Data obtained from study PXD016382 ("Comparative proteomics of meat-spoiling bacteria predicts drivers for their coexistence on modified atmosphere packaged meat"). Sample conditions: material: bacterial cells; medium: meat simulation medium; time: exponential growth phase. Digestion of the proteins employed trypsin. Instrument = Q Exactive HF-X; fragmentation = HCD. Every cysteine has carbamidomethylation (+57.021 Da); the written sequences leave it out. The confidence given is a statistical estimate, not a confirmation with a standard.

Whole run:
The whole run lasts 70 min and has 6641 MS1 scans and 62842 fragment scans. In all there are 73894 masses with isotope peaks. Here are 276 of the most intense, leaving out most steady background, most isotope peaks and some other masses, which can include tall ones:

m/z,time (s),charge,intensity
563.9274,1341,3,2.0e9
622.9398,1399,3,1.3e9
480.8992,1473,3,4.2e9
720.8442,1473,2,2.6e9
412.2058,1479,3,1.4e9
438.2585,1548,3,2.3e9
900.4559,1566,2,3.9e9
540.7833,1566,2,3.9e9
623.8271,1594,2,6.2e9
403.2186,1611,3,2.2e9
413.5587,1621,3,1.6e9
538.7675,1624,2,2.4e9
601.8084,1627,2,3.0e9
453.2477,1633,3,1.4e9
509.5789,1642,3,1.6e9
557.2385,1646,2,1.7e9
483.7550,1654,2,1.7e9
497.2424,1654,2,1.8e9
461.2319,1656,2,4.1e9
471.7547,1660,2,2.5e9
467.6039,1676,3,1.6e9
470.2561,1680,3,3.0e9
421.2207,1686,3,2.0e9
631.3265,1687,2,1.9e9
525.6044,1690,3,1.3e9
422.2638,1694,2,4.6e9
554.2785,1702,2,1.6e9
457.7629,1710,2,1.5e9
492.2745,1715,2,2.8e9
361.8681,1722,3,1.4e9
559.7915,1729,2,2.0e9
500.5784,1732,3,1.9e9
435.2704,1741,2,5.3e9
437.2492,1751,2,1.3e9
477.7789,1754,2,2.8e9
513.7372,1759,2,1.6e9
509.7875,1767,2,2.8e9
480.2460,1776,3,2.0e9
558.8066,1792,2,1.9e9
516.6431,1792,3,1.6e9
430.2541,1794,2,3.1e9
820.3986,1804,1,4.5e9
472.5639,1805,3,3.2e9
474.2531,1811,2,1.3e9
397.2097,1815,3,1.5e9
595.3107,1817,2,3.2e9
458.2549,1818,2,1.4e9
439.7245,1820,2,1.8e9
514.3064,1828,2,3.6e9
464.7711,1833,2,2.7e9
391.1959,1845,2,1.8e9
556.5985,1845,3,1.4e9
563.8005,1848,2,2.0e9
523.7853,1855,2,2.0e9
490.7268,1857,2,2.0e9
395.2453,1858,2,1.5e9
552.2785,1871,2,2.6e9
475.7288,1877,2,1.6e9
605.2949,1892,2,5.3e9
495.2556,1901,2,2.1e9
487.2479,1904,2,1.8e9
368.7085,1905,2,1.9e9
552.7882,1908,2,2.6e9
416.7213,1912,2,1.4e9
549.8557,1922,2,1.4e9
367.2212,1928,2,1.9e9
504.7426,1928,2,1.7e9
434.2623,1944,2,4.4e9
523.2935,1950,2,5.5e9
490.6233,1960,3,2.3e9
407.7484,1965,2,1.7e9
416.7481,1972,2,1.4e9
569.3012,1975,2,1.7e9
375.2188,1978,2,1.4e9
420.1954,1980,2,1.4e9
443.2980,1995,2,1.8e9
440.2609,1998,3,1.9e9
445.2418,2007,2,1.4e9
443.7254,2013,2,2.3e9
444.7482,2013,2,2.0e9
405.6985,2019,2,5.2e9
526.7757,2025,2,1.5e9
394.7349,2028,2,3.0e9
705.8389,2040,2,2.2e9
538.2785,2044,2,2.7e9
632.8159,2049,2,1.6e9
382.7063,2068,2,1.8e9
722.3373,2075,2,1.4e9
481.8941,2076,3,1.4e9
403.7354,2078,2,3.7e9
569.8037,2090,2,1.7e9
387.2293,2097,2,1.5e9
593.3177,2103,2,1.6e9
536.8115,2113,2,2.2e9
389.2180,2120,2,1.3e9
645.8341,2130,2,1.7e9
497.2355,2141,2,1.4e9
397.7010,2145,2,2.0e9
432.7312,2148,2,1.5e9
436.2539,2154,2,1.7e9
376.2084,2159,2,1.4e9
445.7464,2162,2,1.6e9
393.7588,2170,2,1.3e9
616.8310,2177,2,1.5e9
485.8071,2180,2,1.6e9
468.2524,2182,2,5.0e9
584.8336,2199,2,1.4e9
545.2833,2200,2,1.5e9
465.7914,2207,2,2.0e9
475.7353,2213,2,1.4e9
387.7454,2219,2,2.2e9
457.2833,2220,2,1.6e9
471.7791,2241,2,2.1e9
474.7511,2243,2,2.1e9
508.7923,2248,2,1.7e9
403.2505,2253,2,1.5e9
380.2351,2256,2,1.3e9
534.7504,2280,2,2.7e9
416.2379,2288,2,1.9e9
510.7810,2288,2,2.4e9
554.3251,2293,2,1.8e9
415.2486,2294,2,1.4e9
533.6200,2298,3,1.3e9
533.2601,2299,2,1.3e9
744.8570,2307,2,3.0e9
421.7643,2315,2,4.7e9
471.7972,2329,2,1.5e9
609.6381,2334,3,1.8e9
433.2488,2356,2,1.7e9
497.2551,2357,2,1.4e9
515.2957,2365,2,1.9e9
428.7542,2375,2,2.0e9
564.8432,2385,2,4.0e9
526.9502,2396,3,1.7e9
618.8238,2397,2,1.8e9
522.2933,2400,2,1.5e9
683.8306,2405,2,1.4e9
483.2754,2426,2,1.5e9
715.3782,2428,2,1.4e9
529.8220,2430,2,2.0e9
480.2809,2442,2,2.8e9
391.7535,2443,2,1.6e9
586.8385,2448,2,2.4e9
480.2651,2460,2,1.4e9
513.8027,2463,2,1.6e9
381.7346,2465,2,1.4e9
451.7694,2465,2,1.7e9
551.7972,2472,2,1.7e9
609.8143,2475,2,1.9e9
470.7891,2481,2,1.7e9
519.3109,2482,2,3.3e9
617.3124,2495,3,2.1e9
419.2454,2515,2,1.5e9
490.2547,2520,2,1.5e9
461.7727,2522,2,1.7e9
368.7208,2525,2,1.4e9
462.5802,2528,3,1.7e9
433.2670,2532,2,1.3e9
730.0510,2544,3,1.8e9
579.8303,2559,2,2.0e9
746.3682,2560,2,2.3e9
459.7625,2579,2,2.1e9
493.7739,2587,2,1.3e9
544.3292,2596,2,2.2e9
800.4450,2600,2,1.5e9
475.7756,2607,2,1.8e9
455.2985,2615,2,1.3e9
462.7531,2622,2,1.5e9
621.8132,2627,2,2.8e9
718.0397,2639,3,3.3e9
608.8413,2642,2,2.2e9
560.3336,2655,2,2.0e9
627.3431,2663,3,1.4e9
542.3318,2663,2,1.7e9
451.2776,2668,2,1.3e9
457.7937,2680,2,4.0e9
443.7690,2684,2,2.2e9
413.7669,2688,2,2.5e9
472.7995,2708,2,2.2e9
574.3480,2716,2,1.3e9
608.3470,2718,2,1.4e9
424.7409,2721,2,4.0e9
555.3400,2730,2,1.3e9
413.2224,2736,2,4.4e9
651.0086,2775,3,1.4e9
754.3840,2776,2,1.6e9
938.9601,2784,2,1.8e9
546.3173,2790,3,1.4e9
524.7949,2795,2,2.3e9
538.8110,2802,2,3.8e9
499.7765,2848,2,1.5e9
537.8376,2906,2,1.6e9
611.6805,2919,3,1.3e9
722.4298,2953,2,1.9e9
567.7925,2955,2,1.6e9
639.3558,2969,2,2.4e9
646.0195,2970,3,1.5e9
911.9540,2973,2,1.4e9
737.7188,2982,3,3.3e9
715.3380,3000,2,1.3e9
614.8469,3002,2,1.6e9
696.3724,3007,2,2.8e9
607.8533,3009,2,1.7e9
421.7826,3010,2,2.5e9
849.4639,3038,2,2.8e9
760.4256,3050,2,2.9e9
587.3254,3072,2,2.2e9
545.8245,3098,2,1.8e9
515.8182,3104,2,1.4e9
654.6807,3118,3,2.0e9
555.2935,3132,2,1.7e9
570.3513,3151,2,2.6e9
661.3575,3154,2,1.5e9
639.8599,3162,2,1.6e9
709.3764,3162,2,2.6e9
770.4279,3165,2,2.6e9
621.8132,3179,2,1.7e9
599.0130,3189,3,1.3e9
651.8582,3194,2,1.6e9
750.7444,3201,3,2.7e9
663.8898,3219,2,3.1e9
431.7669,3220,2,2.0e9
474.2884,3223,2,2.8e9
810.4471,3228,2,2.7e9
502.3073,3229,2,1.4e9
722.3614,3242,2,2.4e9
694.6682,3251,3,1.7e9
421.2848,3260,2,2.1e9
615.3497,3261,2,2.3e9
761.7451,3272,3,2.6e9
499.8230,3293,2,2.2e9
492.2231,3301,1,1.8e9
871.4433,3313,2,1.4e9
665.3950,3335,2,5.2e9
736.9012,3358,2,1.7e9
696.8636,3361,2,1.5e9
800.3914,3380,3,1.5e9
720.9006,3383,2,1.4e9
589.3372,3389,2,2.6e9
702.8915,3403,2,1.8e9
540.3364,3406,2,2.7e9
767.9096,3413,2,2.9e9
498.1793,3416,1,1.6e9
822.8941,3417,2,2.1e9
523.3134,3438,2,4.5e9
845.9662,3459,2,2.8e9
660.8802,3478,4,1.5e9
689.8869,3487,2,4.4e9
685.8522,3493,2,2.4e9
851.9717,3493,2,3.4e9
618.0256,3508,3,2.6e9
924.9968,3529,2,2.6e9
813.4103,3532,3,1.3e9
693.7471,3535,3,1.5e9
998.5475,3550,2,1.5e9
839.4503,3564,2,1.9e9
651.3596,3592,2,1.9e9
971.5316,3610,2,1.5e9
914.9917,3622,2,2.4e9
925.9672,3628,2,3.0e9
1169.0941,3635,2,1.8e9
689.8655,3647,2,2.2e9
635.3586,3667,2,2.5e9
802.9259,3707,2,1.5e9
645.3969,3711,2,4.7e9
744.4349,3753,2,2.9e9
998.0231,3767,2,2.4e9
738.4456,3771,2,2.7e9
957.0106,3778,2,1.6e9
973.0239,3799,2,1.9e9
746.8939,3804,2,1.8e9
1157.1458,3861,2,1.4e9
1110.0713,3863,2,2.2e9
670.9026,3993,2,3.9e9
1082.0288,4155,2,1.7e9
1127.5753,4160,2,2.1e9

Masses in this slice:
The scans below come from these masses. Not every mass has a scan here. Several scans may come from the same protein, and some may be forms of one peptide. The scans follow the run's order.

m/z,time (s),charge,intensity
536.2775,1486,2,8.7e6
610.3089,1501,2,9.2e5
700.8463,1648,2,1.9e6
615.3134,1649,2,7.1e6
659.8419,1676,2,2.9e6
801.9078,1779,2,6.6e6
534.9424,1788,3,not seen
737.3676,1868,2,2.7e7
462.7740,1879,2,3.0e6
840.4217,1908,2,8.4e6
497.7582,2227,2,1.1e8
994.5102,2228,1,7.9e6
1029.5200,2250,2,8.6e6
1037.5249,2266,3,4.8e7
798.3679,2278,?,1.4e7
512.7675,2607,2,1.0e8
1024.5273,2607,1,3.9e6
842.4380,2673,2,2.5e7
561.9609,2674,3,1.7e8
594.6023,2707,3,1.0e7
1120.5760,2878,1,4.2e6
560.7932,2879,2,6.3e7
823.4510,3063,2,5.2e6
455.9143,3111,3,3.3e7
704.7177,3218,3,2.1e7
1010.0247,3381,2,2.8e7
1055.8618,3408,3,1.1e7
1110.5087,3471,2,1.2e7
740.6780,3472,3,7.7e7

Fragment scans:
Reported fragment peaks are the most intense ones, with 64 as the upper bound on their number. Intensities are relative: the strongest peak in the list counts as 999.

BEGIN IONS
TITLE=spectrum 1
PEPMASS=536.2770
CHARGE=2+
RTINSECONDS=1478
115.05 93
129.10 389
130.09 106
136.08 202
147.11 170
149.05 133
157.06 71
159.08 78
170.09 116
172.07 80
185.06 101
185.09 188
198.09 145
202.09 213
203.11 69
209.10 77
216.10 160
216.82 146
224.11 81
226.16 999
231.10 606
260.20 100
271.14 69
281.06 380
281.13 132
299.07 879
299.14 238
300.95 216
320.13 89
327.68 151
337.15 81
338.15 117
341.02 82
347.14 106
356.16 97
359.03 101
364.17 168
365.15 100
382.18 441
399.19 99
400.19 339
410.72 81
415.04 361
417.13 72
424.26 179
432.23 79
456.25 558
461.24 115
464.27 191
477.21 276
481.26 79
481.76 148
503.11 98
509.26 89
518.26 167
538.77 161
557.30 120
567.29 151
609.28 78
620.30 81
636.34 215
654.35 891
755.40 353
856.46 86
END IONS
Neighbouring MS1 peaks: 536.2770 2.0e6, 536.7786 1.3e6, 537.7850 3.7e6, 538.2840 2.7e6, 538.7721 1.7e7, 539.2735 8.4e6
Top candidate: GGTTTPTPKPD
Assignment confidence: almost certain, 99%
Fragment ions: 115.05 is b2, 198.09 is b3-H2O, 216.10 is b3, 231.10 is y2, 299.14 is b4-H2O, 327.68 is y6^2+, 400.19 is b5-H2O, 424.26 is int. PTPK, 456.25 is y4, 461.24 is b10-NH3^2+, 557.30 is y5, 636.34 is y6-H2O, 654.35 is y6, 755.40 is y7, 856.46 is y8

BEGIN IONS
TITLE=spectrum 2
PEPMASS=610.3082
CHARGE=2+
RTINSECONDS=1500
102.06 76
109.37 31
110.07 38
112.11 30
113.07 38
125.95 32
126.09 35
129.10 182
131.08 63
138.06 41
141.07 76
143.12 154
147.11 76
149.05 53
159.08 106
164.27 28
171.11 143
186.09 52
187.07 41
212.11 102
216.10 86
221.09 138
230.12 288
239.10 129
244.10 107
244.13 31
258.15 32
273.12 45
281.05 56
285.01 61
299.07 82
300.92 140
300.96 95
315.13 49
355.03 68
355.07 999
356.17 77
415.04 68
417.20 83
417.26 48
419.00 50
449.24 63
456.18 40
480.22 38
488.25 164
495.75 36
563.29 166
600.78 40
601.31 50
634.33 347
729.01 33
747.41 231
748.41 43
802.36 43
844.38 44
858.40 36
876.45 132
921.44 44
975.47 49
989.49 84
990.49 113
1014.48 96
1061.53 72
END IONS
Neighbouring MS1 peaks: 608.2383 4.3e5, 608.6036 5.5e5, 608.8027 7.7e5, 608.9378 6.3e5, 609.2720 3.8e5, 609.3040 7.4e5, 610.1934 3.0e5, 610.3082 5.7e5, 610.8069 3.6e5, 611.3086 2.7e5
Top candidate: ASANELANSSQK
Assignment confidence: almost certain, 99%
Fragment ions: 102.06 is immonium E, 129.10 is y1-H2O, 131.08 is a2, 141.07 is b2-H2O, 147.11 is y1, 159.08 is b2, 212.11 is b3-H2O, 230.12 is b3, 258.15 is y2-NH3, 273.12 is int. SAN, 315.13 is int. ANE, 449.24 is y4, 456.18 is b5-NH3, 495.75 is y9^2+, 563.29 is y5, 601.31 is parent-H2O^2+, 634.33 is y6, 747.41 is y7, 858.40 is b9, 876.45 is y8, 990.49 is y9, 1061.53 is y10

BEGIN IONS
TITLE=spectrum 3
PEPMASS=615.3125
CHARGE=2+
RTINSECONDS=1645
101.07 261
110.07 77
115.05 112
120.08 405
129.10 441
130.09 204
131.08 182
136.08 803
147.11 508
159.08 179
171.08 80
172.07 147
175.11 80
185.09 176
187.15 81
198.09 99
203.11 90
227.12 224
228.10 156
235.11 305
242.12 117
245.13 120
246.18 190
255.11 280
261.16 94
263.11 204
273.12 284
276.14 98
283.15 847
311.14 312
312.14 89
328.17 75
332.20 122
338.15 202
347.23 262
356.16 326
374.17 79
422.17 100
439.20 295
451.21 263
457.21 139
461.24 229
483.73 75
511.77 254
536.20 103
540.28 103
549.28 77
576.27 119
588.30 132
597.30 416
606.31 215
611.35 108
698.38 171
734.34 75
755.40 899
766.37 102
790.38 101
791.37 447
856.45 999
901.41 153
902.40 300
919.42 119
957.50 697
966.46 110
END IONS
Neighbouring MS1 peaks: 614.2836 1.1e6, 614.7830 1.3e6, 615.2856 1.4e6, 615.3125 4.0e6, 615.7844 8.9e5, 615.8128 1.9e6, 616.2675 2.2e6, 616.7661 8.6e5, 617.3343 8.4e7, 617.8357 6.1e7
Top candidate: GGGTTTGSTYTVK
Assignment confidence: almost certain, 99%
Fragment ions: 115.05 is b2, 129.10 is y1-H2O, 130.09 is y1-NH3, 131.08 is int. GT-CO, 136.08 is immonium Y, 147.11 is y1, 159.08 is int. GT, 172.07 is b3, 175.11 is int. TT-CO, 185.09 is int. TT-H2O, 203.11 is int. TT, 245.13 is a4, 246.18 is y2, 255.11 is b4-H2O, 273.12 is b4, 347.23 is y3, 356.16 is b5-H2O, 374.17 is b5, 457.21 is b6-H2O, 549.28 is y11-H2O^2+, 606.31 is parent-H2O^2+, 611.35 is y5, 698.38 is y6, 755.40 is y7, 856.45 is y8, 957.50 is y9

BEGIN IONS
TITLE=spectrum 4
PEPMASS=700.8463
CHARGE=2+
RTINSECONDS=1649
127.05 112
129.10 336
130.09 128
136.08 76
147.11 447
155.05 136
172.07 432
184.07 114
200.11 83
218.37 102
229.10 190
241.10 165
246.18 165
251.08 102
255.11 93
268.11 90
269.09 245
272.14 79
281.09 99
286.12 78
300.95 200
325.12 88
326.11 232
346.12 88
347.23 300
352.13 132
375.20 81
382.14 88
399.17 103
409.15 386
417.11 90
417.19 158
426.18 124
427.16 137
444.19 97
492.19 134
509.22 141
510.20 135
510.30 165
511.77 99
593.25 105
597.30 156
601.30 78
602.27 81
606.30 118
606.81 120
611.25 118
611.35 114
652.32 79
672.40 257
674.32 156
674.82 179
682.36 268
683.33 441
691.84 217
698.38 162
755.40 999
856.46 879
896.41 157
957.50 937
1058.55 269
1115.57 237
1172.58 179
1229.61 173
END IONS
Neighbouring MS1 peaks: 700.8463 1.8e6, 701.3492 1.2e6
Compared with scan 3, the neutral mass is about 171.07 Da heavier. The two peak together, so the shorter may have broken off the longer in the ion source. Recurring here: that scan's y1, y2, y3, y5, y6, y7, y8 and y9. Shifted by that mass: that scan's b2 to 286.12 (b4 here), b4 to 444.19 (b6 here).
Top candidate: GNGGGTTTGSTYTVK
Assignment confidence: almost certain, 99%
Fragment ions: 129.10 is y1-H2O, 130.09 is y1-NH3, 136.08 is immonium Y, 147.11 is y1, 155.05 is b2-NH3, 172.07 is b2, 229.10 is b3, 246.18 is y2, 268.11 is b4-H2O, 269.09 is b4-NH3, 286.12 is b4, 326.11 is b5-NH3, 347.23 is y3, 426.18 is b6-H2O, 427.16 is b6-NH3, 444.19 is b6, 510.30 is y4, 606.30 is y13-H2O^2+, 606.81 is y13-NH3^2+, 611.35 is y5, 691.84 is parent-H2O^2+, 698.38 is y6, 755.40 is y7, 856.46 is y8, 957.50 is y9, 1058.55 is y10, 1115.57 is y11, 1172.58 is y12, 1229.61 is y13

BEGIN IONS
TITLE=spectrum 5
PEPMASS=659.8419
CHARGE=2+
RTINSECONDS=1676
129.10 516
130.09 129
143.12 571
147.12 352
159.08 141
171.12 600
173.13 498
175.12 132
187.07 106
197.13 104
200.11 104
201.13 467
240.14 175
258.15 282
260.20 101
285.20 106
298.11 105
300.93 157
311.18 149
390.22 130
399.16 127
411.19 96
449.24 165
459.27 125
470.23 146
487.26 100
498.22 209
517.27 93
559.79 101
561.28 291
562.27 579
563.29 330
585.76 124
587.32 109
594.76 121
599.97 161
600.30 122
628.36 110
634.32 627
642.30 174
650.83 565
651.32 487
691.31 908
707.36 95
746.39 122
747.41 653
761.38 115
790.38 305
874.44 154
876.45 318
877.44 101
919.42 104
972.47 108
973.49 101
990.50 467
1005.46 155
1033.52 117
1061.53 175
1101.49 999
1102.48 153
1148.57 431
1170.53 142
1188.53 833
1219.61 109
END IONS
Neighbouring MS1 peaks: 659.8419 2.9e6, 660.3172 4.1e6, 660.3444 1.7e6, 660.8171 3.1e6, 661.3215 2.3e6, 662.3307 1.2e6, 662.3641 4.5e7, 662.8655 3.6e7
Relative to scan 2, this peptide measures about 99.07 Da heavier. Recurring here: scan 2's y1, y4, y5, y6, y7, y8, y9 and y10. Moved by the same mass: that scan's b2 to 258.15 (b3 here).
Top candidate: VASANELANSSQK
Assignment confidence: almost certain, 99%
Fragment ions: 129.10 is y1-H2O, 130.09 is y1-NH3, 143.12 is a2, 147.12 is y1, 159.08 is int. AS, 171.12 is b2, 240.14 is b3-H2O, 258.15 is b3, 311.18 is b4-H2O, 449.24 is y4, 563.29 is y5, 634.32 is y6, 650.83 is parent-H2O^2+, 747.41 is y7, 876.45 is y8, 990.50 is y9, 1061.53 is y10, 1148.57 is y11, 1219.61 is y12

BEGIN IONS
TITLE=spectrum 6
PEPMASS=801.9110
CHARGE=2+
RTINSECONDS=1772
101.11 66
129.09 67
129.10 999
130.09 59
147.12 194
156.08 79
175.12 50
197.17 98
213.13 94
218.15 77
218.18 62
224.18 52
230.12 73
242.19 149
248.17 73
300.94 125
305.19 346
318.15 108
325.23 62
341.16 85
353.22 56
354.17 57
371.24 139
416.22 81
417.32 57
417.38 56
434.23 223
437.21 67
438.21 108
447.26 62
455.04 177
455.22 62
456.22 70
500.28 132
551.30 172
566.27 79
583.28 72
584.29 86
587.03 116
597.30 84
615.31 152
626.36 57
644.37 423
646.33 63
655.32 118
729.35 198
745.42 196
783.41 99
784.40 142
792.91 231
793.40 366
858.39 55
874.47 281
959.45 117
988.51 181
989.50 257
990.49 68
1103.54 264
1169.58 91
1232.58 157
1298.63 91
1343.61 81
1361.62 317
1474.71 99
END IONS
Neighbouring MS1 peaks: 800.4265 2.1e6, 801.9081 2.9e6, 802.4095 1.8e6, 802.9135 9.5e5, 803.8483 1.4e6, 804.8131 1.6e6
Top candidate: KIEEN(deam)NETPIEGTK
Assignment confidence: highly likely, 85%
Lower-ranked matches: KIEENN(deam)ETPIEGTK, less likely, 15%
Fragment ions (best match): 101.11 is a1, 129.10 is y1-H2O, 130.09 is y1-NH3, 147.12 is y1, 224.18 is b2-H2O, 242.19 is b2, 248.17 is y2, 305.19 is y3, 353.22 is b3-H2O, 371.24 is b3, 416.22 is y4-H2O, 434.23 is y4, 500.28 is b4, 597.30 is b5-H2O, 615.31 is b5, 626.36 is y6-H2O, 644.37 is y6, 729.35 is b6, 745.42 is y7, 792.91 is parent-H2O^2+, 793.40 is parent-NH3^2+, 858.39 is b7, 874.47 is y8, 959.45 is b8, 988.51 is y9, 1103.54 is y10, 1169.58 is b10, 1232.58 is y11, 1298.63 is b11, 1343.61 is y12-H2O, 1361.62 is y12, 1474.71 is y13

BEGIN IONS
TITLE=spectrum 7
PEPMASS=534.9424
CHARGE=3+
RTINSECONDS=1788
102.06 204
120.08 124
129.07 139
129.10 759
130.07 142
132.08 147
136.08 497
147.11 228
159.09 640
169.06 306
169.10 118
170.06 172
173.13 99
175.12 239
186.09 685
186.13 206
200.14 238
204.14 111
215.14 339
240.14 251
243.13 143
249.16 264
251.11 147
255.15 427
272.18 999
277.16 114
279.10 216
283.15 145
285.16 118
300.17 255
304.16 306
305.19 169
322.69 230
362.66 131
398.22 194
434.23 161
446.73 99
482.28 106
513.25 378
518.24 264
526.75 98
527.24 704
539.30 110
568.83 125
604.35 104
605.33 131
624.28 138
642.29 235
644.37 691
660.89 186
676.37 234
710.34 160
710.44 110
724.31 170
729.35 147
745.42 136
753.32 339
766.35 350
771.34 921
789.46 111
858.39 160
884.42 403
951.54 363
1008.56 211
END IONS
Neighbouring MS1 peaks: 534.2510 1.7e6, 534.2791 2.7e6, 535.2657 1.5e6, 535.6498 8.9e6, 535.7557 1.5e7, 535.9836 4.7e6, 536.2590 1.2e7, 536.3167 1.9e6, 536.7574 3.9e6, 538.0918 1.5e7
Top candidate: KIEENN(deam)ETPIEGTK
Assignment confidence: about even, 45%
Lower-ranked matches: KIEEN(deam)NETPIEGTK, less likely, 35%
Fragment ions (best match): 102.06 is immonium E, 129.10 is y1-H2O, 147.11 is y1, 305.19 is y3, 322.69 is y6^2+, 434.23 is y4, 644.37 is y6, 729.35 is b6, 745.42 is y7, 858.39 is b7

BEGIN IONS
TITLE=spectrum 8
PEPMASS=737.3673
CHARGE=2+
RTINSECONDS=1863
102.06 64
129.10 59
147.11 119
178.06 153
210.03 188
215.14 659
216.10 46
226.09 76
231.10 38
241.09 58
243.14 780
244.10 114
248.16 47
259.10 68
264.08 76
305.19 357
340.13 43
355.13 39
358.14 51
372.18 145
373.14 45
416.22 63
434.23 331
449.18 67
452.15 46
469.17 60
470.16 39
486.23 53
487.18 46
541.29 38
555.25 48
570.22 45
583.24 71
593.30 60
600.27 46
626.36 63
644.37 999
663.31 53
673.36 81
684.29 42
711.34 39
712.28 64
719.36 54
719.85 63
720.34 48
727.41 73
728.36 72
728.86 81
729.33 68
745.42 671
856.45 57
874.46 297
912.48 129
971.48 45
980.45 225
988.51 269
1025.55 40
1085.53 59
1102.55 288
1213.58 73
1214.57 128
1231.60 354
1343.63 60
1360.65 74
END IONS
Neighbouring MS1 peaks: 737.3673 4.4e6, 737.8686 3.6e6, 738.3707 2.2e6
Relative to scan 6, this peptide measures about 129.09 Da lighter. Shared peaks include that scan's y1, y2, y3, y4, y6, y7, y8 and y9. Moved by the same mass: that scan's b5 to 486.23 (b4 here), b6 to 600.27 (b5 here).
Top candidate: IEENNETPIEGTK
Assignment confidence: almost certain, 99%
Fragment ions: 102.06 is immonium E, 129.10 is y1-H2O, 147.11 is y1, 215.14 is a2, 216.10 is int. EN-CO, 226.09 is int. EN-H2O, 231.10 is int. ET, 241.09 is int. EE-H2O, 243.14 is b2, 244.10 is int. EN, 248.16 is y2, 259.10 is int. EE, 305.19 is y3, 340.13 is int. ENN-H2O, 355.13 is int. EEN-H2O, 358.14 is int. ENN, 372.18 is b3, 373.14 is int. EEN, 416.22 is y4-H2O, 434.23 is y4, 486.23 is b4, 487.18 is int. EENN, 583.24 is b5-NH3, 600.27 is b5, 626.36 is y6-H2O, 644.37 is y6, 712.28 is b6-NH3, 727.41 is y7-H2O, 728.36 is parent-H2O^2+, 728.86 is parent-NH3^2+, 745.42 is y7, 856.45 is y8-H2O, 874.46 is y8, 971.48 is y9-NH3, 988.51 is y9, 1085.53 is y10-NH3, 1102.55 is y10, 1213.58 is y11-H2O, 1214.57 is y11-NH3, 1231.60 is y11, 1343.63 is y12-NH3, 1360.65 is y12

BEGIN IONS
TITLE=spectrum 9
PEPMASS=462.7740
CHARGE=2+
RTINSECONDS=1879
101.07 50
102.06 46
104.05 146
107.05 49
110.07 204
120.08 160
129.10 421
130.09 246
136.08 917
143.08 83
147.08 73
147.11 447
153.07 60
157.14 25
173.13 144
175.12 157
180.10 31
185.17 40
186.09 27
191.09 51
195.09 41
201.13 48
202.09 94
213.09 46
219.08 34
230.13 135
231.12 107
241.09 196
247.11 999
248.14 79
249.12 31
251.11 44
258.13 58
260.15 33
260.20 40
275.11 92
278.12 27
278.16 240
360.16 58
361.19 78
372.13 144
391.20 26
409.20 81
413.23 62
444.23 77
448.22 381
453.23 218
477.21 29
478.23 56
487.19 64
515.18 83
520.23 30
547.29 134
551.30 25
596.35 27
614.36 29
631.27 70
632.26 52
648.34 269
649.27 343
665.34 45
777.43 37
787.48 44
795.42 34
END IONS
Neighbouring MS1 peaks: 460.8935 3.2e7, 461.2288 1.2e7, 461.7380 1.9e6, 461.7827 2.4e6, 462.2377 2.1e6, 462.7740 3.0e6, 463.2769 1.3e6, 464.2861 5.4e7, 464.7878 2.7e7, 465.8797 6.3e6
Top candidate: HGVSVANLK
Assignment confidence: highly likely, 90%
Fragment ions: 110.07 is immonium H, 129.10 is y1-H2O, 130.09 is y1-NH3, 147.11 is y1, 195.09 is b2, 260.20 is y2, 551.30 is b6, 614.36 is y6-NH3, 665.34 is b7, 787.48 is y8
Likely interfering peptide: QFTVSGER (2+), giving 175.12 is y1, 361.19 is y3, 448.22 is y4, 547.29 is y5, 648.34 is y6

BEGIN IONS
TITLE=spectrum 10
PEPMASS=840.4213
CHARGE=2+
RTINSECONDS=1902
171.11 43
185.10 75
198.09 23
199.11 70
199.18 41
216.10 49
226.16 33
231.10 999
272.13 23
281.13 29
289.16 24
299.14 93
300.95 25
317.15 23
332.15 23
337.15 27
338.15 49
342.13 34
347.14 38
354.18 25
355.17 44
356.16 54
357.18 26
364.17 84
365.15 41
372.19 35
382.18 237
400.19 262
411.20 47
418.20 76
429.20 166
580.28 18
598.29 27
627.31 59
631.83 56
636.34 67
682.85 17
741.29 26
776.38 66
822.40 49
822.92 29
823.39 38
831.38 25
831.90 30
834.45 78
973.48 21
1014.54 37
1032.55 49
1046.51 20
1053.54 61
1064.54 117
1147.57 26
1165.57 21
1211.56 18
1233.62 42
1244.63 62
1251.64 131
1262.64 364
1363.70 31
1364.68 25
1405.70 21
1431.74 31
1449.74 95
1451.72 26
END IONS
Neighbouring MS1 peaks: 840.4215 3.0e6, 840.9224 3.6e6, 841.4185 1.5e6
Compared with scan 1, the neutral mass is about 608.29 Da heavier. Recurring here: that scan's b3 and y2. Shifted by that mass, divided by the ion's charge: scan 1's y4 to 1064.54 (y10 here), y6 to 1262.64 (y12 here), y6^2+ to 631.83 (y12^2+ here), y7 to 1363.70 (y13 here).
Top candidate: GGTTTPTPKPDPTPTPD
Assignment confidence: almost certain, 99%
Fragment ions: 171.11 is int. TP-CO, 198.09 is b3-H2O, 199.11 is int. TP, 216.10 is b3, 226.16 is int. PK, 231.10 is y2, 299.14 is b4-H2O, 317.15 is b4, 332.15 is y3, 400.19 is b5-H2O, 411.20 is y4-H2O, 418.20 is b5, 429.20 is y4, 598.29 is b7-H2O, 627.31 is y6, 631.83 is y12^2+, 636.34 is int. PTPKPD, 831.90 is parent-NH3^2+, 1053.54 is b11, 1064.54 is y10, 1147.57 is y11-H2O, 1233.62 is b13-H2O, 1244.63 is y12-H2O, 1251.64 is b13, 1262.64 is y12, 1363.70 is y13, 1431.74 is b15-H2O, 1449.74 is b15

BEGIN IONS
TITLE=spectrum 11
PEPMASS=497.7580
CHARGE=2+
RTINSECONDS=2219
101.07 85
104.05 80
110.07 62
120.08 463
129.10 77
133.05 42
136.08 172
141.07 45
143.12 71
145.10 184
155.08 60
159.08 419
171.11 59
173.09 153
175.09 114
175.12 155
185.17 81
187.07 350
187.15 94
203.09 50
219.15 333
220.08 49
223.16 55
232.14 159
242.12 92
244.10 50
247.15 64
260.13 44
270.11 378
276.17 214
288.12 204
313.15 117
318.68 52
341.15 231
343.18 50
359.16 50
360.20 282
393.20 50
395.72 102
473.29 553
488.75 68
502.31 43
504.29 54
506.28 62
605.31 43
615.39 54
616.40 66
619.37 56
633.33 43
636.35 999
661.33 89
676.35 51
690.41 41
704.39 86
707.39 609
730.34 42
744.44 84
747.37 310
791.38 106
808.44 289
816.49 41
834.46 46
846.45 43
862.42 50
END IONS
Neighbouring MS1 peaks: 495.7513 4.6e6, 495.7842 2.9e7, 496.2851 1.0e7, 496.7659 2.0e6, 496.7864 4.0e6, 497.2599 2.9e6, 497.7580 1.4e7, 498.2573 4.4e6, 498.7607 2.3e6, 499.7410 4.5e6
Top candidate: DATAYLQGR
Assignment confidence: almost certain, 99%
Fragment ions: 101.07 is immonium Q, 136.08 is immonium Y, 145.10 is int. AT-CO, 155.08 is int. AT-H2O, 159.08 is a2, 173.09 is int. AT, 175.12 is y1, 187.07 is b2, 232.14 is y2, 260.13 is a3, 270.11 is b3-H2O, 288.12 is b3, 318.68 is y5^2+, 341.15 is b4-H2O, 343.18 is y3-NH3, 359.16 is b4, 360.20 is y3, 395.72 is y7-H2O^2+, 473.29 is y4, 488.75 is parent-H2O^2+, 636.35 is y5, 707.39 is y6, 808.44 is y7

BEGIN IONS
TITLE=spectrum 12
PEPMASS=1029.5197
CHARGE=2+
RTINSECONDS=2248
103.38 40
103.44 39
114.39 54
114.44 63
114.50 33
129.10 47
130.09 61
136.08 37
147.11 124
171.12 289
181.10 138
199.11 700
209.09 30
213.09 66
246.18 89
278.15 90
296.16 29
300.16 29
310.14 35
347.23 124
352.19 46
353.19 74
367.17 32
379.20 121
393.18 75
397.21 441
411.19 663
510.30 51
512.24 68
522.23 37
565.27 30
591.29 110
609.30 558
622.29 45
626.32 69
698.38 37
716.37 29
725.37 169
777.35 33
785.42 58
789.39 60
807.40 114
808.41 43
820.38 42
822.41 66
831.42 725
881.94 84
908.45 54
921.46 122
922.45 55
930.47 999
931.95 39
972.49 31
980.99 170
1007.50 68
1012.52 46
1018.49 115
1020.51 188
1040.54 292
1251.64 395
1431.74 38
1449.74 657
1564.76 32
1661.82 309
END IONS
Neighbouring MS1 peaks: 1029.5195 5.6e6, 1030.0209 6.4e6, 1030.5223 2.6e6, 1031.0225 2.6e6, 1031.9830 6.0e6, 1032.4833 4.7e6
Top candidate: PTPTPDPTPNPGTSSTYTVK
Assignment confidence: almost certain, 99%
Fragment ions: 129.10 is y1-H2O, 130.09 is y1-NH3, 136.08 is immonium Y, 147.11 is y1, 171.12 is a2, 181.10 is b2-H2O, 199.11 is b2, 213.09 is int. PD, 246.18 is y2, 278.15 is b3-H2O, 296.16 is b3, 300.16 is int. TPT, 310.14 is int. PDP, 347.23 is y3, 379.20 is b4-H2O, 397.21 is b4, 411.19 is int. PTPD, 510.30 is y4, 591.29 is b6-H2O, 609.30 is b6, 622.29 is int. PDPTPN, 626.32 is y12^2+, 698.38 is y6, 716.37 is y14-H2O^2+, 725.37 is y14^2+, 785.42 is y7, 789.39 is b8-H2O, 807.40 is b8, 822.41 is y16-H2O^2+, 831.42 is y16^2+, 881.94 is y17^2+, 921.46 is y18-H2O^2+, 930.47 is y18^2+, 972.49 is y19-NH3^2+, 980.99 is y19^2+, 1018.49 is b10, 1020.51 is parent-H2O^2+, 1040.54 is y10, 1251.64 is y12, 1431.74 is y14-H2O, 1449.74 is y14, 1564.76 is y15, 1661.82 is y16

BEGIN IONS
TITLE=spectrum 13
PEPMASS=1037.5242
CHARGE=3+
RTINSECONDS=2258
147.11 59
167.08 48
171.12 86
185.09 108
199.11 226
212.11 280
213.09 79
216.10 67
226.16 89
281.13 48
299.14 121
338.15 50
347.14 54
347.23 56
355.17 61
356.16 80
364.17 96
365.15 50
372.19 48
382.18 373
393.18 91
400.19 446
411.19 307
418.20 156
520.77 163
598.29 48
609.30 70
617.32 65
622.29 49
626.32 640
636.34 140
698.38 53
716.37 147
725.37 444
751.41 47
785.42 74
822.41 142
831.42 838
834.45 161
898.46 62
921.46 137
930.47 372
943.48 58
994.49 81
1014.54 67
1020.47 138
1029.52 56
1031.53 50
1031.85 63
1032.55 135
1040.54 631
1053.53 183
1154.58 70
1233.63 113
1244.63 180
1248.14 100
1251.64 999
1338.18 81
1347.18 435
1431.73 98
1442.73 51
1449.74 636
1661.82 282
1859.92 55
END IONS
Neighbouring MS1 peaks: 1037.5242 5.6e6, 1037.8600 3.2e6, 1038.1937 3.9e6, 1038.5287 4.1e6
Relative to scan 12, this peptide measures about 1052.53 Da heavier. Recurring here: that scan's y1, y3, y6, y7 and y10. Moved by the same mass: that scan's b2 to 1251.64 (b13 here), b4 to 1449.74 (b15 here), b6 to 1661.82 (b17 here), b8 to 1859.92 (b19 here).
Top candidate: GGTTTPTPKPDPTPTPDPTPNPGTSSTYTVK
Assignment confidence: almost certain, 99%
Fragment ions: 147.11 is y1, 171.12 is int. TP-CO, 185.09 is int. PD-CO, 199.11 is int. TP, 212.11 is int. PN, 213.09 is int. PD, 216.10 is b3, 226.16 is int. PK, 299.14 is b4-H2O, 347.23 is y3, 400.19 is b5-H2O, 411.19 is int. PDPT, 418.20 is b5, 520.77 is y10^2+, 598.29 is b7-H2O, 609.30 is int. PDPTPT, 617.32 is b13-H2O^2+, 622.29 is int. PDPTPN, 626.32 is b13^2+, 636.34 is int. PTPKPD, 698.38 is y6, 716.37 is b15-H2O^2+, 725.37 is b15^2+, 785.42 is y7, 822.41 is b17-H2O^2+, 831.42 is b17^2+, 921.46 is b19-H2O^2+, 930.47 is b19^2+, 943.48 is y9, 1029.52 is y20^2+, 1031.85 is parent-NH3^3+, 1040.54 is y10, 1053.53 is b11, 1154.58 is y11, 1233.63 is b13-H2O, 1248.14 is y24^2+, 1251.64 is b13, 1338.18 is y26-H2O^2+, 1347.18 is y26^2+, 1431.73 is b15-H2O, 1449.74 is b15, 1661.82 is b17, 1859.92 is b19

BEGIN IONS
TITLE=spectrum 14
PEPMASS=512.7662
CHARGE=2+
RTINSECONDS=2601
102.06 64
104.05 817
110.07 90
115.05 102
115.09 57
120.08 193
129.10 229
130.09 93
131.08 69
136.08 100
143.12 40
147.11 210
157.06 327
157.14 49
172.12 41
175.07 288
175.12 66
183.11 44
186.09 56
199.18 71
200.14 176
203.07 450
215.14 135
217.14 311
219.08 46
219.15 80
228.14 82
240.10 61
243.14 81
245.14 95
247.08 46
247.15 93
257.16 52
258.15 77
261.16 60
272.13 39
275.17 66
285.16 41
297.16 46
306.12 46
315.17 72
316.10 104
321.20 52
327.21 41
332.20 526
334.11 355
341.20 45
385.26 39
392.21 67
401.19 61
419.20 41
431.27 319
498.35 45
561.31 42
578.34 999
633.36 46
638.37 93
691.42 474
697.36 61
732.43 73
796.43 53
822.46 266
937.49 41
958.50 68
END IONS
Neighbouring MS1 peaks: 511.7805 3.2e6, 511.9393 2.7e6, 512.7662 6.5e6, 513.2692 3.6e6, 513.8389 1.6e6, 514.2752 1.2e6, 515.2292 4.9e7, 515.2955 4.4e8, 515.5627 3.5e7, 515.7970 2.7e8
Top candidate: SDMIFVGQK
Assignment confidence: almost certain, 99%
Fragment ions: 104.05 is immonium M, 120.08 is immonium F, 129.10 is y1-H2O, 130.09 is y1-NH3, 147.11 is y1, 175.07 is a2, 186.09 is int. GQ, 203.07 is b2, 217.14 is int. MI-CO, 219.08 is int. DM-CO, 219.15 is int. FV-CO, 245.14 is int. MI, 247.08 is int. DM, 247.15 is int. FV, 257.16 is y2-H2O, 258.15 is y2-NH3, 261.16 is int. IF, 275.17 is y2, 285.16 is int. VGQ, 306.12 is a3, 315.17 is y3-NH3, 316.10 is b3-H2O, 332.20 is y3, 334.11 is b3, 392.21 is int. MIF, 431.27 is y4, 561.31 is y5-NH3, 578.34 is y5, 691.42 is y6, 822.46 is y7, 937.49 is y8

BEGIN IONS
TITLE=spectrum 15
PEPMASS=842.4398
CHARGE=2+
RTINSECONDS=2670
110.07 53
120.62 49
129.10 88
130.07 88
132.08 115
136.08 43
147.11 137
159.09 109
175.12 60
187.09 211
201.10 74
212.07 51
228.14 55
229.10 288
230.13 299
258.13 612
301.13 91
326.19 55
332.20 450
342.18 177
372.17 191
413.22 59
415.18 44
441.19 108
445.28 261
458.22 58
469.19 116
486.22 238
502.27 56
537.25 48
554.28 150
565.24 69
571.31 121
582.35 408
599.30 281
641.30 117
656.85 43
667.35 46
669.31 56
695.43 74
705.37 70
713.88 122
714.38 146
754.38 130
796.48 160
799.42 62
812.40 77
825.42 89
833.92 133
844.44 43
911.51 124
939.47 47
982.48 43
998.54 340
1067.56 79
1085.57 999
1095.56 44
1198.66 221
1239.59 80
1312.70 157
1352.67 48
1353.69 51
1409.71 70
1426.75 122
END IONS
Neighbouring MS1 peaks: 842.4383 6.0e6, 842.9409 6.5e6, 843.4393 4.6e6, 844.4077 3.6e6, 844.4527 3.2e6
Top candidate: AWNNLSSDTIHIGQK
Assignment confidence: almost certain, 99%
Fragment ions: 110.07 is immonium H, 129.10 is y1-H2O, 147.11 is y1, 159.09 is immonium W, 201.10 is int. NN-CO, 228.14 is int. NL, 229.10 is int. NN, 230.13 is a2, 258.13 is b2, 301.13 is int. WN, 332.20 is y3, 342.18 is int. NNL, 372.17 is b3, 415.18 is int. WNN, 445.28 is y4, 458.22 is a4, 469.19 is b4-NH3, 486.22 is b4, 571.31 is a5, 599.30 is b5, 656.85 is y12^2+, 669.31 is b6-NH3, 695.43 is y6, 705.37 is y13-NH3^2+, 713.88 is y13^2+, 714.38 is y13^2+ M+1, 796.48 is y7, 833.92 is parent-NH3^2+, 911.51 is y8, 998.54 is y9, 1067.56 is y10-H2O, 1085.57 is y10, 1198.66 is y11, 1239.59 is b11, 1312.70 is y12, 1352.67 is b12, 1409.71 is y13-NH3, 1426.75 is y13

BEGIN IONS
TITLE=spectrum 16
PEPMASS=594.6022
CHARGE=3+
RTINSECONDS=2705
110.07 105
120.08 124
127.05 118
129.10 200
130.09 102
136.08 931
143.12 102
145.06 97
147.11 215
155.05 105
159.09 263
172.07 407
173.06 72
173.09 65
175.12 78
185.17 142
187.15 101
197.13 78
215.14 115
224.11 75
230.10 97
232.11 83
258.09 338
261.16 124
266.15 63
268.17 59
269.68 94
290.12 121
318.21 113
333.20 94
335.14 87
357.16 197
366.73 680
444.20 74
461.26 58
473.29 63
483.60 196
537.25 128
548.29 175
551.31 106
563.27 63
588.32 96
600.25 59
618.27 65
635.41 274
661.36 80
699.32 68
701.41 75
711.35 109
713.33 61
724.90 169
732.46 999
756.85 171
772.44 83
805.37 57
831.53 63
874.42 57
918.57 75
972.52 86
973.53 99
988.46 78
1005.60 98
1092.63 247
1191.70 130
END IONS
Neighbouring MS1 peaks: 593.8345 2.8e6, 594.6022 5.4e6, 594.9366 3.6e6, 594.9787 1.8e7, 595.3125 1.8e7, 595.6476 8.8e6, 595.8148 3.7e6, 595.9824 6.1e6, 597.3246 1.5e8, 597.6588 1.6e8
Top candidate: N(deam)GPSWNHNYYSGAWK
Assignment confidence: highly likely, 85%
Fragment ions: 110.07 is immonium H, 129.10 is y1-H2O, 130.09 is y1-NH3, 136.08 is immonium Y, 145.06 is a2, 147.11 is y1, 155.05 is b2-H2O, 159.09 is immonium W, 173.06 is b2, 333.20 is y2, 461.26 is y4, 537.25 is y13^3+, 548.29 is y5, 563.27 is y9^2+, 711.35 is y6, 713.33 is y11^2+, 756.85 is y12^2+, 805.37 is y13^2+, 874.42 is y7, 988.46 is y8

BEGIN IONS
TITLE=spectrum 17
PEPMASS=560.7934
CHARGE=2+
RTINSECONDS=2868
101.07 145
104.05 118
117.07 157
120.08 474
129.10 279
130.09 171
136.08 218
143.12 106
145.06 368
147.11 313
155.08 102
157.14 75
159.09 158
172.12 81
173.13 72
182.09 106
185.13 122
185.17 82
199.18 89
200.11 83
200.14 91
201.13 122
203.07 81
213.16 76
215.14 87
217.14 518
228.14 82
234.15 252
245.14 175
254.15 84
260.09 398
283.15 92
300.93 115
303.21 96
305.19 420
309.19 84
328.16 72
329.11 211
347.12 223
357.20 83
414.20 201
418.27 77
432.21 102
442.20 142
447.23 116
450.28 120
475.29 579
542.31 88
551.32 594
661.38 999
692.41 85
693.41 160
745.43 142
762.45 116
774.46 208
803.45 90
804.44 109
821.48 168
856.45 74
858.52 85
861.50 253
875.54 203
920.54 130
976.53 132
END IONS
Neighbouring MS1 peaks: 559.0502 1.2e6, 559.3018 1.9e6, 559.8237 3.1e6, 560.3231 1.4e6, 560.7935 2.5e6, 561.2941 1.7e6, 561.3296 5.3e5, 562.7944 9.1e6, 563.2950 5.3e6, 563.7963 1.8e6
Top candidate: SGDSLWGIASK
Assignment confidence: almost certain, 99%
Fragment ions: 117.07 is a2, 129.10 is y1-H2O, 130.09 is y1-NH3, 145.06 is b2, 147.11 is y1, 157.14 is int. IA-CO, 159.09 is immonium W, 173.13 is int. SL-CO, 185.13 is int. IA, 201.13 is int. SL, 203.07 is int. DS, 234.15 is y2, 260.09 is b3, 305.19 is y3, 329.11 is b4-H2O, 347.12 is b4, 357.20 is int. LWG, 418.27 is y4, 442.20 is b5-H2O, 475.29 is y5, 661.38 is y6, 774.46 is y7, 861.50 is y8, 976.53 is y9

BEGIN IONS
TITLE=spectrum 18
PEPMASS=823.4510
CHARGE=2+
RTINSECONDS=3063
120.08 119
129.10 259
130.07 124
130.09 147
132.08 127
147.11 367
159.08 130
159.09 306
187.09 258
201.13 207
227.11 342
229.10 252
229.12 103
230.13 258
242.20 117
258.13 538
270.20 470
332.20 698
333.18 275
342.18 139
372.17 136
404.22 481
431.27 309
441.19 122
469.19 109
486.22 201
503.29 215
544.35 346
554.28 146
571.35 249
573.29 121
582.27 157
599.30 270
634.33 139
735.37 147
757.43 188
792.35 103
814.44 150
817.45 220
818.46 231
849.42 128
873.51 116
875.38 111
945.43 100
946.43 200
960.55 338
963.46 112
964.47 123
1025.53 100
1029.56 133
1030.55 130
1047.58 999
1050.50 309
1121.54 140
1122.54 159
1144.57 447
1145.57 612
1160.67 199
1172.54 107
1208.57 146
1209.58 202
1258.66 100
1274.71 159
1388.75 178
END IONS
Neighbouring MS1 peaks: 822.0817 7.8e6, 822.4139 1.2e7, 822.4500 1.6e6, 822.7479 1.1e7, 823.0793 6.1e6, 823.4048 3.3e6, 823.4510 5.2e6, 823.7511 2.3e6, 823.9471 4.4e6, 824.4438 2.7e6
Top candidate: AWNNLSSDTILVGQK
Assignment confidence: highly likely, 90%
Fragment ions: 129.10 is y1-H2O, 130.09 is y1-NH3, 147.11 is y1, 159.09 is immonium W, 201.13 is int. LS, 229.10 is int. NN, 230.13 is a2, 258.13 is b2, 332.20 is y3, 342.18 is int. NNL, 372.17 is b3, 431.27 is y4, 469.19 is b4-NH3, 486.22 is b4, 544.35 is y5, 582.27 is b5-NH3, 599.30 is b5, 814.44 is parent-H2O^2+, 873.51 is y8, 960.55 is y9, 1030.55 is y10-NH3, 1047.58 is y10, 1160.67 is y11, 1274.71 is y12, 1388.75 is y13

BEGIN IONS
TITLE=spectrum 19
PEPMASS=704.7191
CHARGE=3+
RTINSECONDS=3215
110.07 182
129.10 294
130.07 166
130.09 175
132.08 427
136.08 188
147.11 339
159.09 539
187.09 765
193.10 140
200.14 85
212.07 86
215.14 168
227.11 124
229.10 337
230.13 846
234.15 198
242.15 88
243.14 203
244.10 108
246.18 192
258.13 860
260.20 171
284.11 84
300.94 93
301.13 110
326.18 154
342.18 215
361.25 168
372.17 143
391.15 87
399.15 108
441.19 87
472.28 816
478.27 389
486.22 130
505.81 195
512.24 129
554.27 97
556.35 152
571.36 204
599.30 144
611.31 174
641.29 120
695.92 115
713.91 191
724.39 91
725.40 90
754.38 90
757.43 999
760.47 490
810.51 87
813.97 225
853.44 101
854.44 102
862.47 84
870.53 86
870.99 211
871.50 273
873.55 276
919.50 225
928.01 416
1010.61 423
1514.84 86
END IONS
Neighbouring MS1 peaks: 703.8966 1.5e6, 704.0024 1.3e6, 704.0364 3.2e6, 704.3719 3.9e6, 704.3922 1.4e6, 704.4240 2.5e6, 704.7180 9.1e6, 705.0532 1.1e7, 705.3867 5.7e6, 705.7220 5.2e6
Top candidate: AWNNLSSDTIHIGQTLTIK
Assignment confidence: almost certain, 99%
Fragment ions: 110.07 is immonium H, 129.10 is y1-H2O, 130.09 is y1-NH3, 147.11 is y1, 159.09 is immonium W, 215.14 is int. TI, 229.10 is int. NN, 230.13 is a2, 258.13 is b2, 260.20 is y2, 301.13 is int. WN, 342.18 is int. NNL, 361.25 is y3, 372.17 is b3, 391.15 is int. SSDT, 486.22 is b4, 505.81 is y9^2+, 599.30 is b5, 713.91 is y13^2+, 757.43 is y14^2+, 760.47 is y7, 813.97 is y15^2+, 862.47 is y16-NH3^2+, 870.99 is y16^2+, 873.55 is y8, 919.50 is y17-NH3^2+, 928.01 is y17^2+, 1010.61 is y9
Likely interfering peptide: TCHIVLEGSDQLWVPEVK (3+), giving 246.18 is y2, 399.15 is b3, 472.28 is y4, 512.24 is b4, 611.31 is b5, 724.39 is b6

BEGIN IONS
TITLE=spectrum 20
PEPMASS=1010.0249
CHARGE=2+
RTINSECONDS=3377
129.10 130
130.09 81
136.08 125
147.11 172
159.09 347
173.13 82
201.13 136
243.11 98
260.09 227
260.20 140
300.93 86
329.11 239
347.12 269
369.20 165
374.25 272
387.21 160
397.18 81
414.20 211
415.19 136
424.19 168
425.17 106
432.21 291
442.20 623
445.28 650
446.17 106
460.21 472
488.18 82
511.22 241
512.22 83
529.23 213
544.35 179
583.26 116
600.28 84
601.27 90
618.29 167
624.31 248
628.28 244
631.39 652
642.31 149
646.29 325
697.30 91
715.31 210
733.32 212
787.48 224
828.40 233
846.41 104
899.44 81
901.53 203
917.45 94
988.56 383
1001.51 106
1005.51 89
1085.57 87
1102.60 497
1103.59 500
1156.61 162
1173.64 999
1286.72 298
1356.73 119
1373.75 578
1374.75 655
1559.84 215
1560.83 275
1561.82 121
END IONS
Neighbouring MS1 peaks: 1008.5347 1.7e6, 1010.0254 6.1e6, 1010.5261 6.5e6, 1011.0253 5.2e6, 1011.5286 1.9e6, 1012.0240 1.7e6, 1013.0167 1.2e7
Top candidate: SGDSLWSIANSNGVSVANLK
Assignment confidence: almost certain, 99%
Fragment ions: 129.10 is y1-H2O, 130.09 is y1-NH3, 147.11 is y1, 159.09 is immonium W, 173.13 is int. SL-CO, 201.13 is int. SL, 260.09 is b3, 260.20 is y2, 329.11 is b4-H2O, 347.12 is b4, 369.20 is int. SLW-H2O, 374.25 is y3, 387.21 is int. SLW, 432.21 is a5, 442.20 is b5-H2O, 445.28 is y4, 460.21 is b5, 544.35 is y5, 618.29 is a6, 628.28 is b6-H2O, 631.39 is y6, 646.29 is b6, 715.31 is b7-H2O, 733.32 is b7, 787.48 is y8, 828.40 is b8-H2O, 846.41 is b8, 899.44 is b9-H2O, 901.53 is y9, 917.45 is b9, 988.56 is y10, 1001.51 is parent-NH3^2+, 1085.57 is y11-NH3, 1102.60 is y11, 1103.59 is y11 M+1, 1156.61 is y12-NH3, 1173.64 is y12, 1286.72 is y13, 1356.73 is y14-NH3, 1373.75 is y14, 1374.75 is y14 M+1, 1559.84 is y15, 1560.83 is y15 M+1

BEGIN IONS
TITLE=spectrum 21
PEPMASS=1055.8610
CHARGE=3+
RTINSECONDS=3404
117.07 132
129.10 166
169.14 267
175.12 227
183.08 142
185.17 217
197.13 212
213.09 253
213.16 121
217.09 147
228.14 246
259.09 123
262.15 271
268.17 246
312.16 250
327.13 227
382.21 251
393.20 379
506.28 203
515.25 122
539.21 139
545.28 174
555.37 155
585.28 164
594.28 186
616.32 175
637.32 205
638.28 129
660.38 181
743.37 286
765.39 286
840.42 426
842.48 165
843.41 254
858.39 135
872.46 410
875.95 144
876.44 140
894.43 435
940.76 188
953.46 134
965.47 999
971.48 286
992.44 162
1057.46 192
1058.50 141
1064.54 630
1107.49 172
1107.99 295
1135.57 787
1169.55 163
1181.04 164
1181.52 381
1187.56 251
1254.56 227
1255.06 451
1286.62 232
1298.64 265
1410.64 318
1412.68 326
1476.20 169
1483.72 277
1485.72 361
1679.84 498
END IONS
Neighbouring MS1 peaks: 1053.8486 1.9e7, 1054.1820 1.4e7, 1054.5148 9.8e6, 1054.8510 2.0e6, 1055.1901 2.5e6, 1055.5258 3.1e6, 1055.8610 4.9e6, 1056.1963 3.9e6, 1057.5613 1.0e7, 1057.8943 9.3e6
Top candidate: EEVKEQDISEVQAPVANYAVAEQMLMSR via the M+1 peak
Assignment confidence: almost certain, 99%
Fragment ions: 169.14 is int. PV-CO, 175.12 is y1, 197.13 is int. PV, 217.09 is int. SE, 228.14 is int. VQ, 259.09 is b2, 262.15 is y2, 268.17 is int. APV, 382.21 is int. PVAN, 393.20 is y3, 506.28 is y4, 545.28 is int. PVANY, 585.28 is b10-H2O^2+, 594.28 is b10^2+, 616.32 is int. PVANYA, 637.32 is y5, 743.37 is b6, 765.39 is y6, 840.42 is y15^2+, 858.39 is b7, 875.95 is y16^2+, 894.43 is y7, 953.46 is b8-H2O, 965.47 is y8, 971.48 is b8, 1064.54 is y9, 1135.57 is y10, 1169.55 is b10-H2O, 1187.56 is b10, 1286.62 is b11, 1298.64 is y11, 1412.68 is y12, 1483.72 is y13, 1485.72 is b13, 1679.84 is y15

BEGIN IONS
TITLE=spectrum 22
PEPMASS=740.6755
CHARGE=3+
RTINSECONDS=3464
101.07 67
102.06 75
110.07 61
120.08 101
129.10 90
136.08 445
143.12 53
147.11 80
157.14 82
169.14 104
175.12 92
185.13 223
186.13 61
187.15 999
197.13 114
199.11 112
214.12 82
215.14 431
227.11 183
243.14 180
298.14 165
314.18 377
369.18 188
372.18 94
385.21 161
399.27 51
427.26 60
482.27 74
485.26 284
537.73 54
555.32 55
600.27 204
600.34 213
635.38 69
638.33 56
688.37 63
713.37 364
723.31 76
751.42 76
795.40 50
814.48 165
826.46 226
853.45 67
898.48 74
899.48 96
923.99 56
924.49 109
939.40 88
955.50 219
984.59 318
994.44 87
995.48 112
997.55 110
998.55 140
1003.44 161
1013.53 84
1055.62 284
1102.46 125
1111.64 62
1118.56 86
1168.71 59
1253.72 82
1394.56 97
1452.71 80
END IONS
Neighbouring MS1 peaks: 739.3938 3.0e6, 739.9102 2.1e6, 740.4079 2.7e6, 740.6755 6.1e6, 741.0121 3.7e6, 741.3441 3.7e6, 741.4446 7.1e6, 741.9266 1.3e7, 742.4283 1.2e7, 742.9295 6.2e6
Top candidate: TLEDDGHGNYYEIIDYFR
Assignment confidence: almost certain, 99%
Fragment ions: 102.06 is immonium E, 110.07 is immonium H, 120.08 is immonium F, 136.08 is immonium Y, 175.12 is y1, 187.15 is a2, 197.13 is b2-H2O, 215.14 is b2, 243.14 is int. LE, 485.26 is y3, 713.37 is y5, 826.46 is y6, 939.40 is b9, 955.50 is y7, 994.44 is y16-H2O^2+, 1003.44 is y16^2+, 1102.46 is b10, 1118.56 is y8, 1394.56 is b12, 1452.71 is y11

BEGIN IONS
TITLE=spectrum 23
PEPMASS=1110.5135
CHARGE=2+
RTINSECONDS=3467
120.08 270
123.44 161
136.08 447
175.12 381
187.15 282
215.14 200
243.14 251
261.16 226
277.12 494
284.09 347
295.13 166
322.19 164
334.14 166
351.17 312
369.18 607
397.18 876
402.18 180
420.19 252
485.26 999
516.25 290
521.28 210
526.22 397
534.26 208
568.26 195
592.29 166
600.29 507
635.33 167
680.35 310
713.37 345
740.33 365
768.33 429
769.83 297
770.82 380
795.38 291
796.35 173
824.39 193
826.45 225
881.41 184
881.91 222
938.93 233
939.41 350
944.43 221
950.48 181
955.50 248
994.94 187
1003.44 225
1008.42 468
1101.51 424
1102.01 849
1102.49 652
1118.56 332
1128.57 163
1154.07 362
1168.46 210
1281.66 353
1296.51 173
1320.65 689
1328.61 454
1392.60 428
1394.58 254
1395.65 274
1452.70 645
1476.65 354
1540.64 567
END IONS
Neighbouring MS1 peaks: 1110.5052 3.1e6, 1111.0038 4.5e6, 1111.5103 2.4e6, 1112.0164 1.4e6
The same neutral mass as scan 22, at another charge and at about the same time. The peaks in common include scan 22's y1, y3, y5, y6, y7, y8, y11 and y16^2+.
Top candidate: TLEDDGHGNYYEIIDYFR
Assignment confidence: almost certain, 99%
Fragment ions: 120.08 is immonium F, 136.08 is immonium Y, 175.12 is y1, 187.15 is a2, 215.14 is b2, 322.19 is y2, 485.26 is y3, 600.29 is y4, 713.37 is y5, 740.33 is a7, 768.33 is b7, 795.38 is y12^2+, 826.45 is y6, 881.41 is y14^2+, 881.91 is y14^2+ M+1, 938.93 is y15^2+, 955.50 is y7, 994.94 is y16-NH3^2+, 1003.44 is y16^2+, 1101.51 is parent-H2O^2+, 1102.01 is parent-NH3^2+, 1118.56 is y8, 1394.58 is b12, 1452.70 is y11

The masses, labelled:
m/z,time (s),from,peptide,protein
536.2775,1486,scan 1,GGTTTPTPKPD,Peptidoglycan hydrolase (A0AAW9KA68)
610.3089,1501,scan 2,ASANELANSSQK,Peptidoglycan hydrolase (A0AAW9KA68)
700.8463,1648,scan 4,GNGGGTTTGSTYTVK,Peptidoglycan hydrolase (A0AAW9KA68)
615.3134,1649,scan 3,GGGTTTGSTYTVK,Peptidoglycan hydrolase (A0AAW9KA68)
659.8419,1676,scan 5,VASANELANSSQK,Peptidoglycan hydrolase (A0AAW9KA68)
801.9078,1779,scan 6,KIEEN(deam)NETPIEGTK (site uncertain),Peptidoglycan hydrolase (A0AAW9KA68)
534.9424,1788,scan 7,KIEENN(deam)ETPIEGTK (only a guess),"Peptidoglycan hydrolase (A0AAW9KA68), if the peptide is right"
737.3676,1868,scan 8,IEENNETPIEGTK,Peptidoglycan hydrolase (A0AAW9KA68)
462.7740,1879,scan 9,HGVSVANLK,Peptidoglycan hydrolase (A0AAW9KA68)
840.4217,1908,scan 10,GGTTTPTPKPDPTPTPD,Peptidoglycan hydrolase (A0AAW9KA68)
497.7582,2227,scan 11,DATAYLQGR,Peptidoglycan hydrolase (A0AAW9KA68)
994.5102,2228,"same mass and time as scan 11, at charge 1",DATAYLQGR,Peptidoglycan hydrolase (A0AAW9KA68)
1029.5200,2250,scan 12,PTPTPDPTPNPGTSSTYTVK,Peptidoglycan hydrolase (A0AAW9KA68)
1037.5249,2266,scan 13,GGTTTPTPKPDPTPTPDPTPNPGTSSTYTVK,Peptidoglycan hydrolase (A0AAW9KA68)
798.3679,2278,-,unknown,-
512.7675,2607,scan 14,SDMIFVGQK,Peptidoglycan hydrolase (A0AAW9KA68)
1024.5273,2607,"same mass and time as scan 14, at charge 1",SDMIFVGQK,Peptidoglycan hydrolase (A0AAW9KA68)
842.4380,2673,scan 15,AWNNLSSDTIHIGQK,Peptidoglycan hydrolase (A0AAW9KA68)
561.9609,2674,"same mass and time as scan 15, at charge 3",AWNNLSSDTIHIGQK,Peptidoglycan hydrolase (A0AAW9KA68)
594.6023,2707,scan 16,N(deam)GPSWNHNYYSGAWK,Peptidoglycan hydrolase (A0AAW9KA68)
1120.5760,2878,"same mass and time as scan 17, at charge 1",SGDSLWGIASK,Peptidoglycan hydrolase (A0AAW9KA68)
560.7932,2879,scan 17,SGDSLWGIASK,Peptidoglycan hydrolase (A0AAW9KA68)
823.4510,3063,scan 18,AWNNLSSDTILVGQK,Peptidoglycan hydrolase (A0AAW9KA68)
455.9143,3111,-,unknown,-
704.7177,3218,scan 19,AWNNLSSDTIHIGQTLTIK,Peptidoglycan hydrolase (A0AAW9KA68)
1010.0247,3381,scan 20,SGDSLWSIANSNGVSVANLK,Peptidoglycan hydrolase (A0AAW9KA68)
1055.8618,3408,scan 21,EEVKEQDISEVQAPVANYAVAEQMLMSR via the M+1 peak,Peptidoglycan hydrolase (A0AAW9KA68)
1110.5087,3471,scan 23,TLEDDGHGNYYEIIDYFR,Peptidoglycan hydrolase (A0AAW9KA68)
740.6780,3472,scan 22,TLEDDGHGNYYEIIDYFR,Peptidoglycan hydrolase (A0AAW9KA68)

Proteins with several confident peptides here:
- Scans 1, 2, 3, 4, 5, 6, 8, 9, 10, 11, 12, 13, 14, 15, 16, 17, 18, 19, 20, 21, 22 and 23: 21 peptides of Peptidoglycan hydrolase (RAK27_15350, A0AAW9KA68). These scans cover residues 52-78, 135-162, 230-247, 265-279, 287-295, 354-373, 380-388, 393-423, 481-495, 516-534, 568-602 and 658-672 of its 809 residues. Scan 7 may belong here too.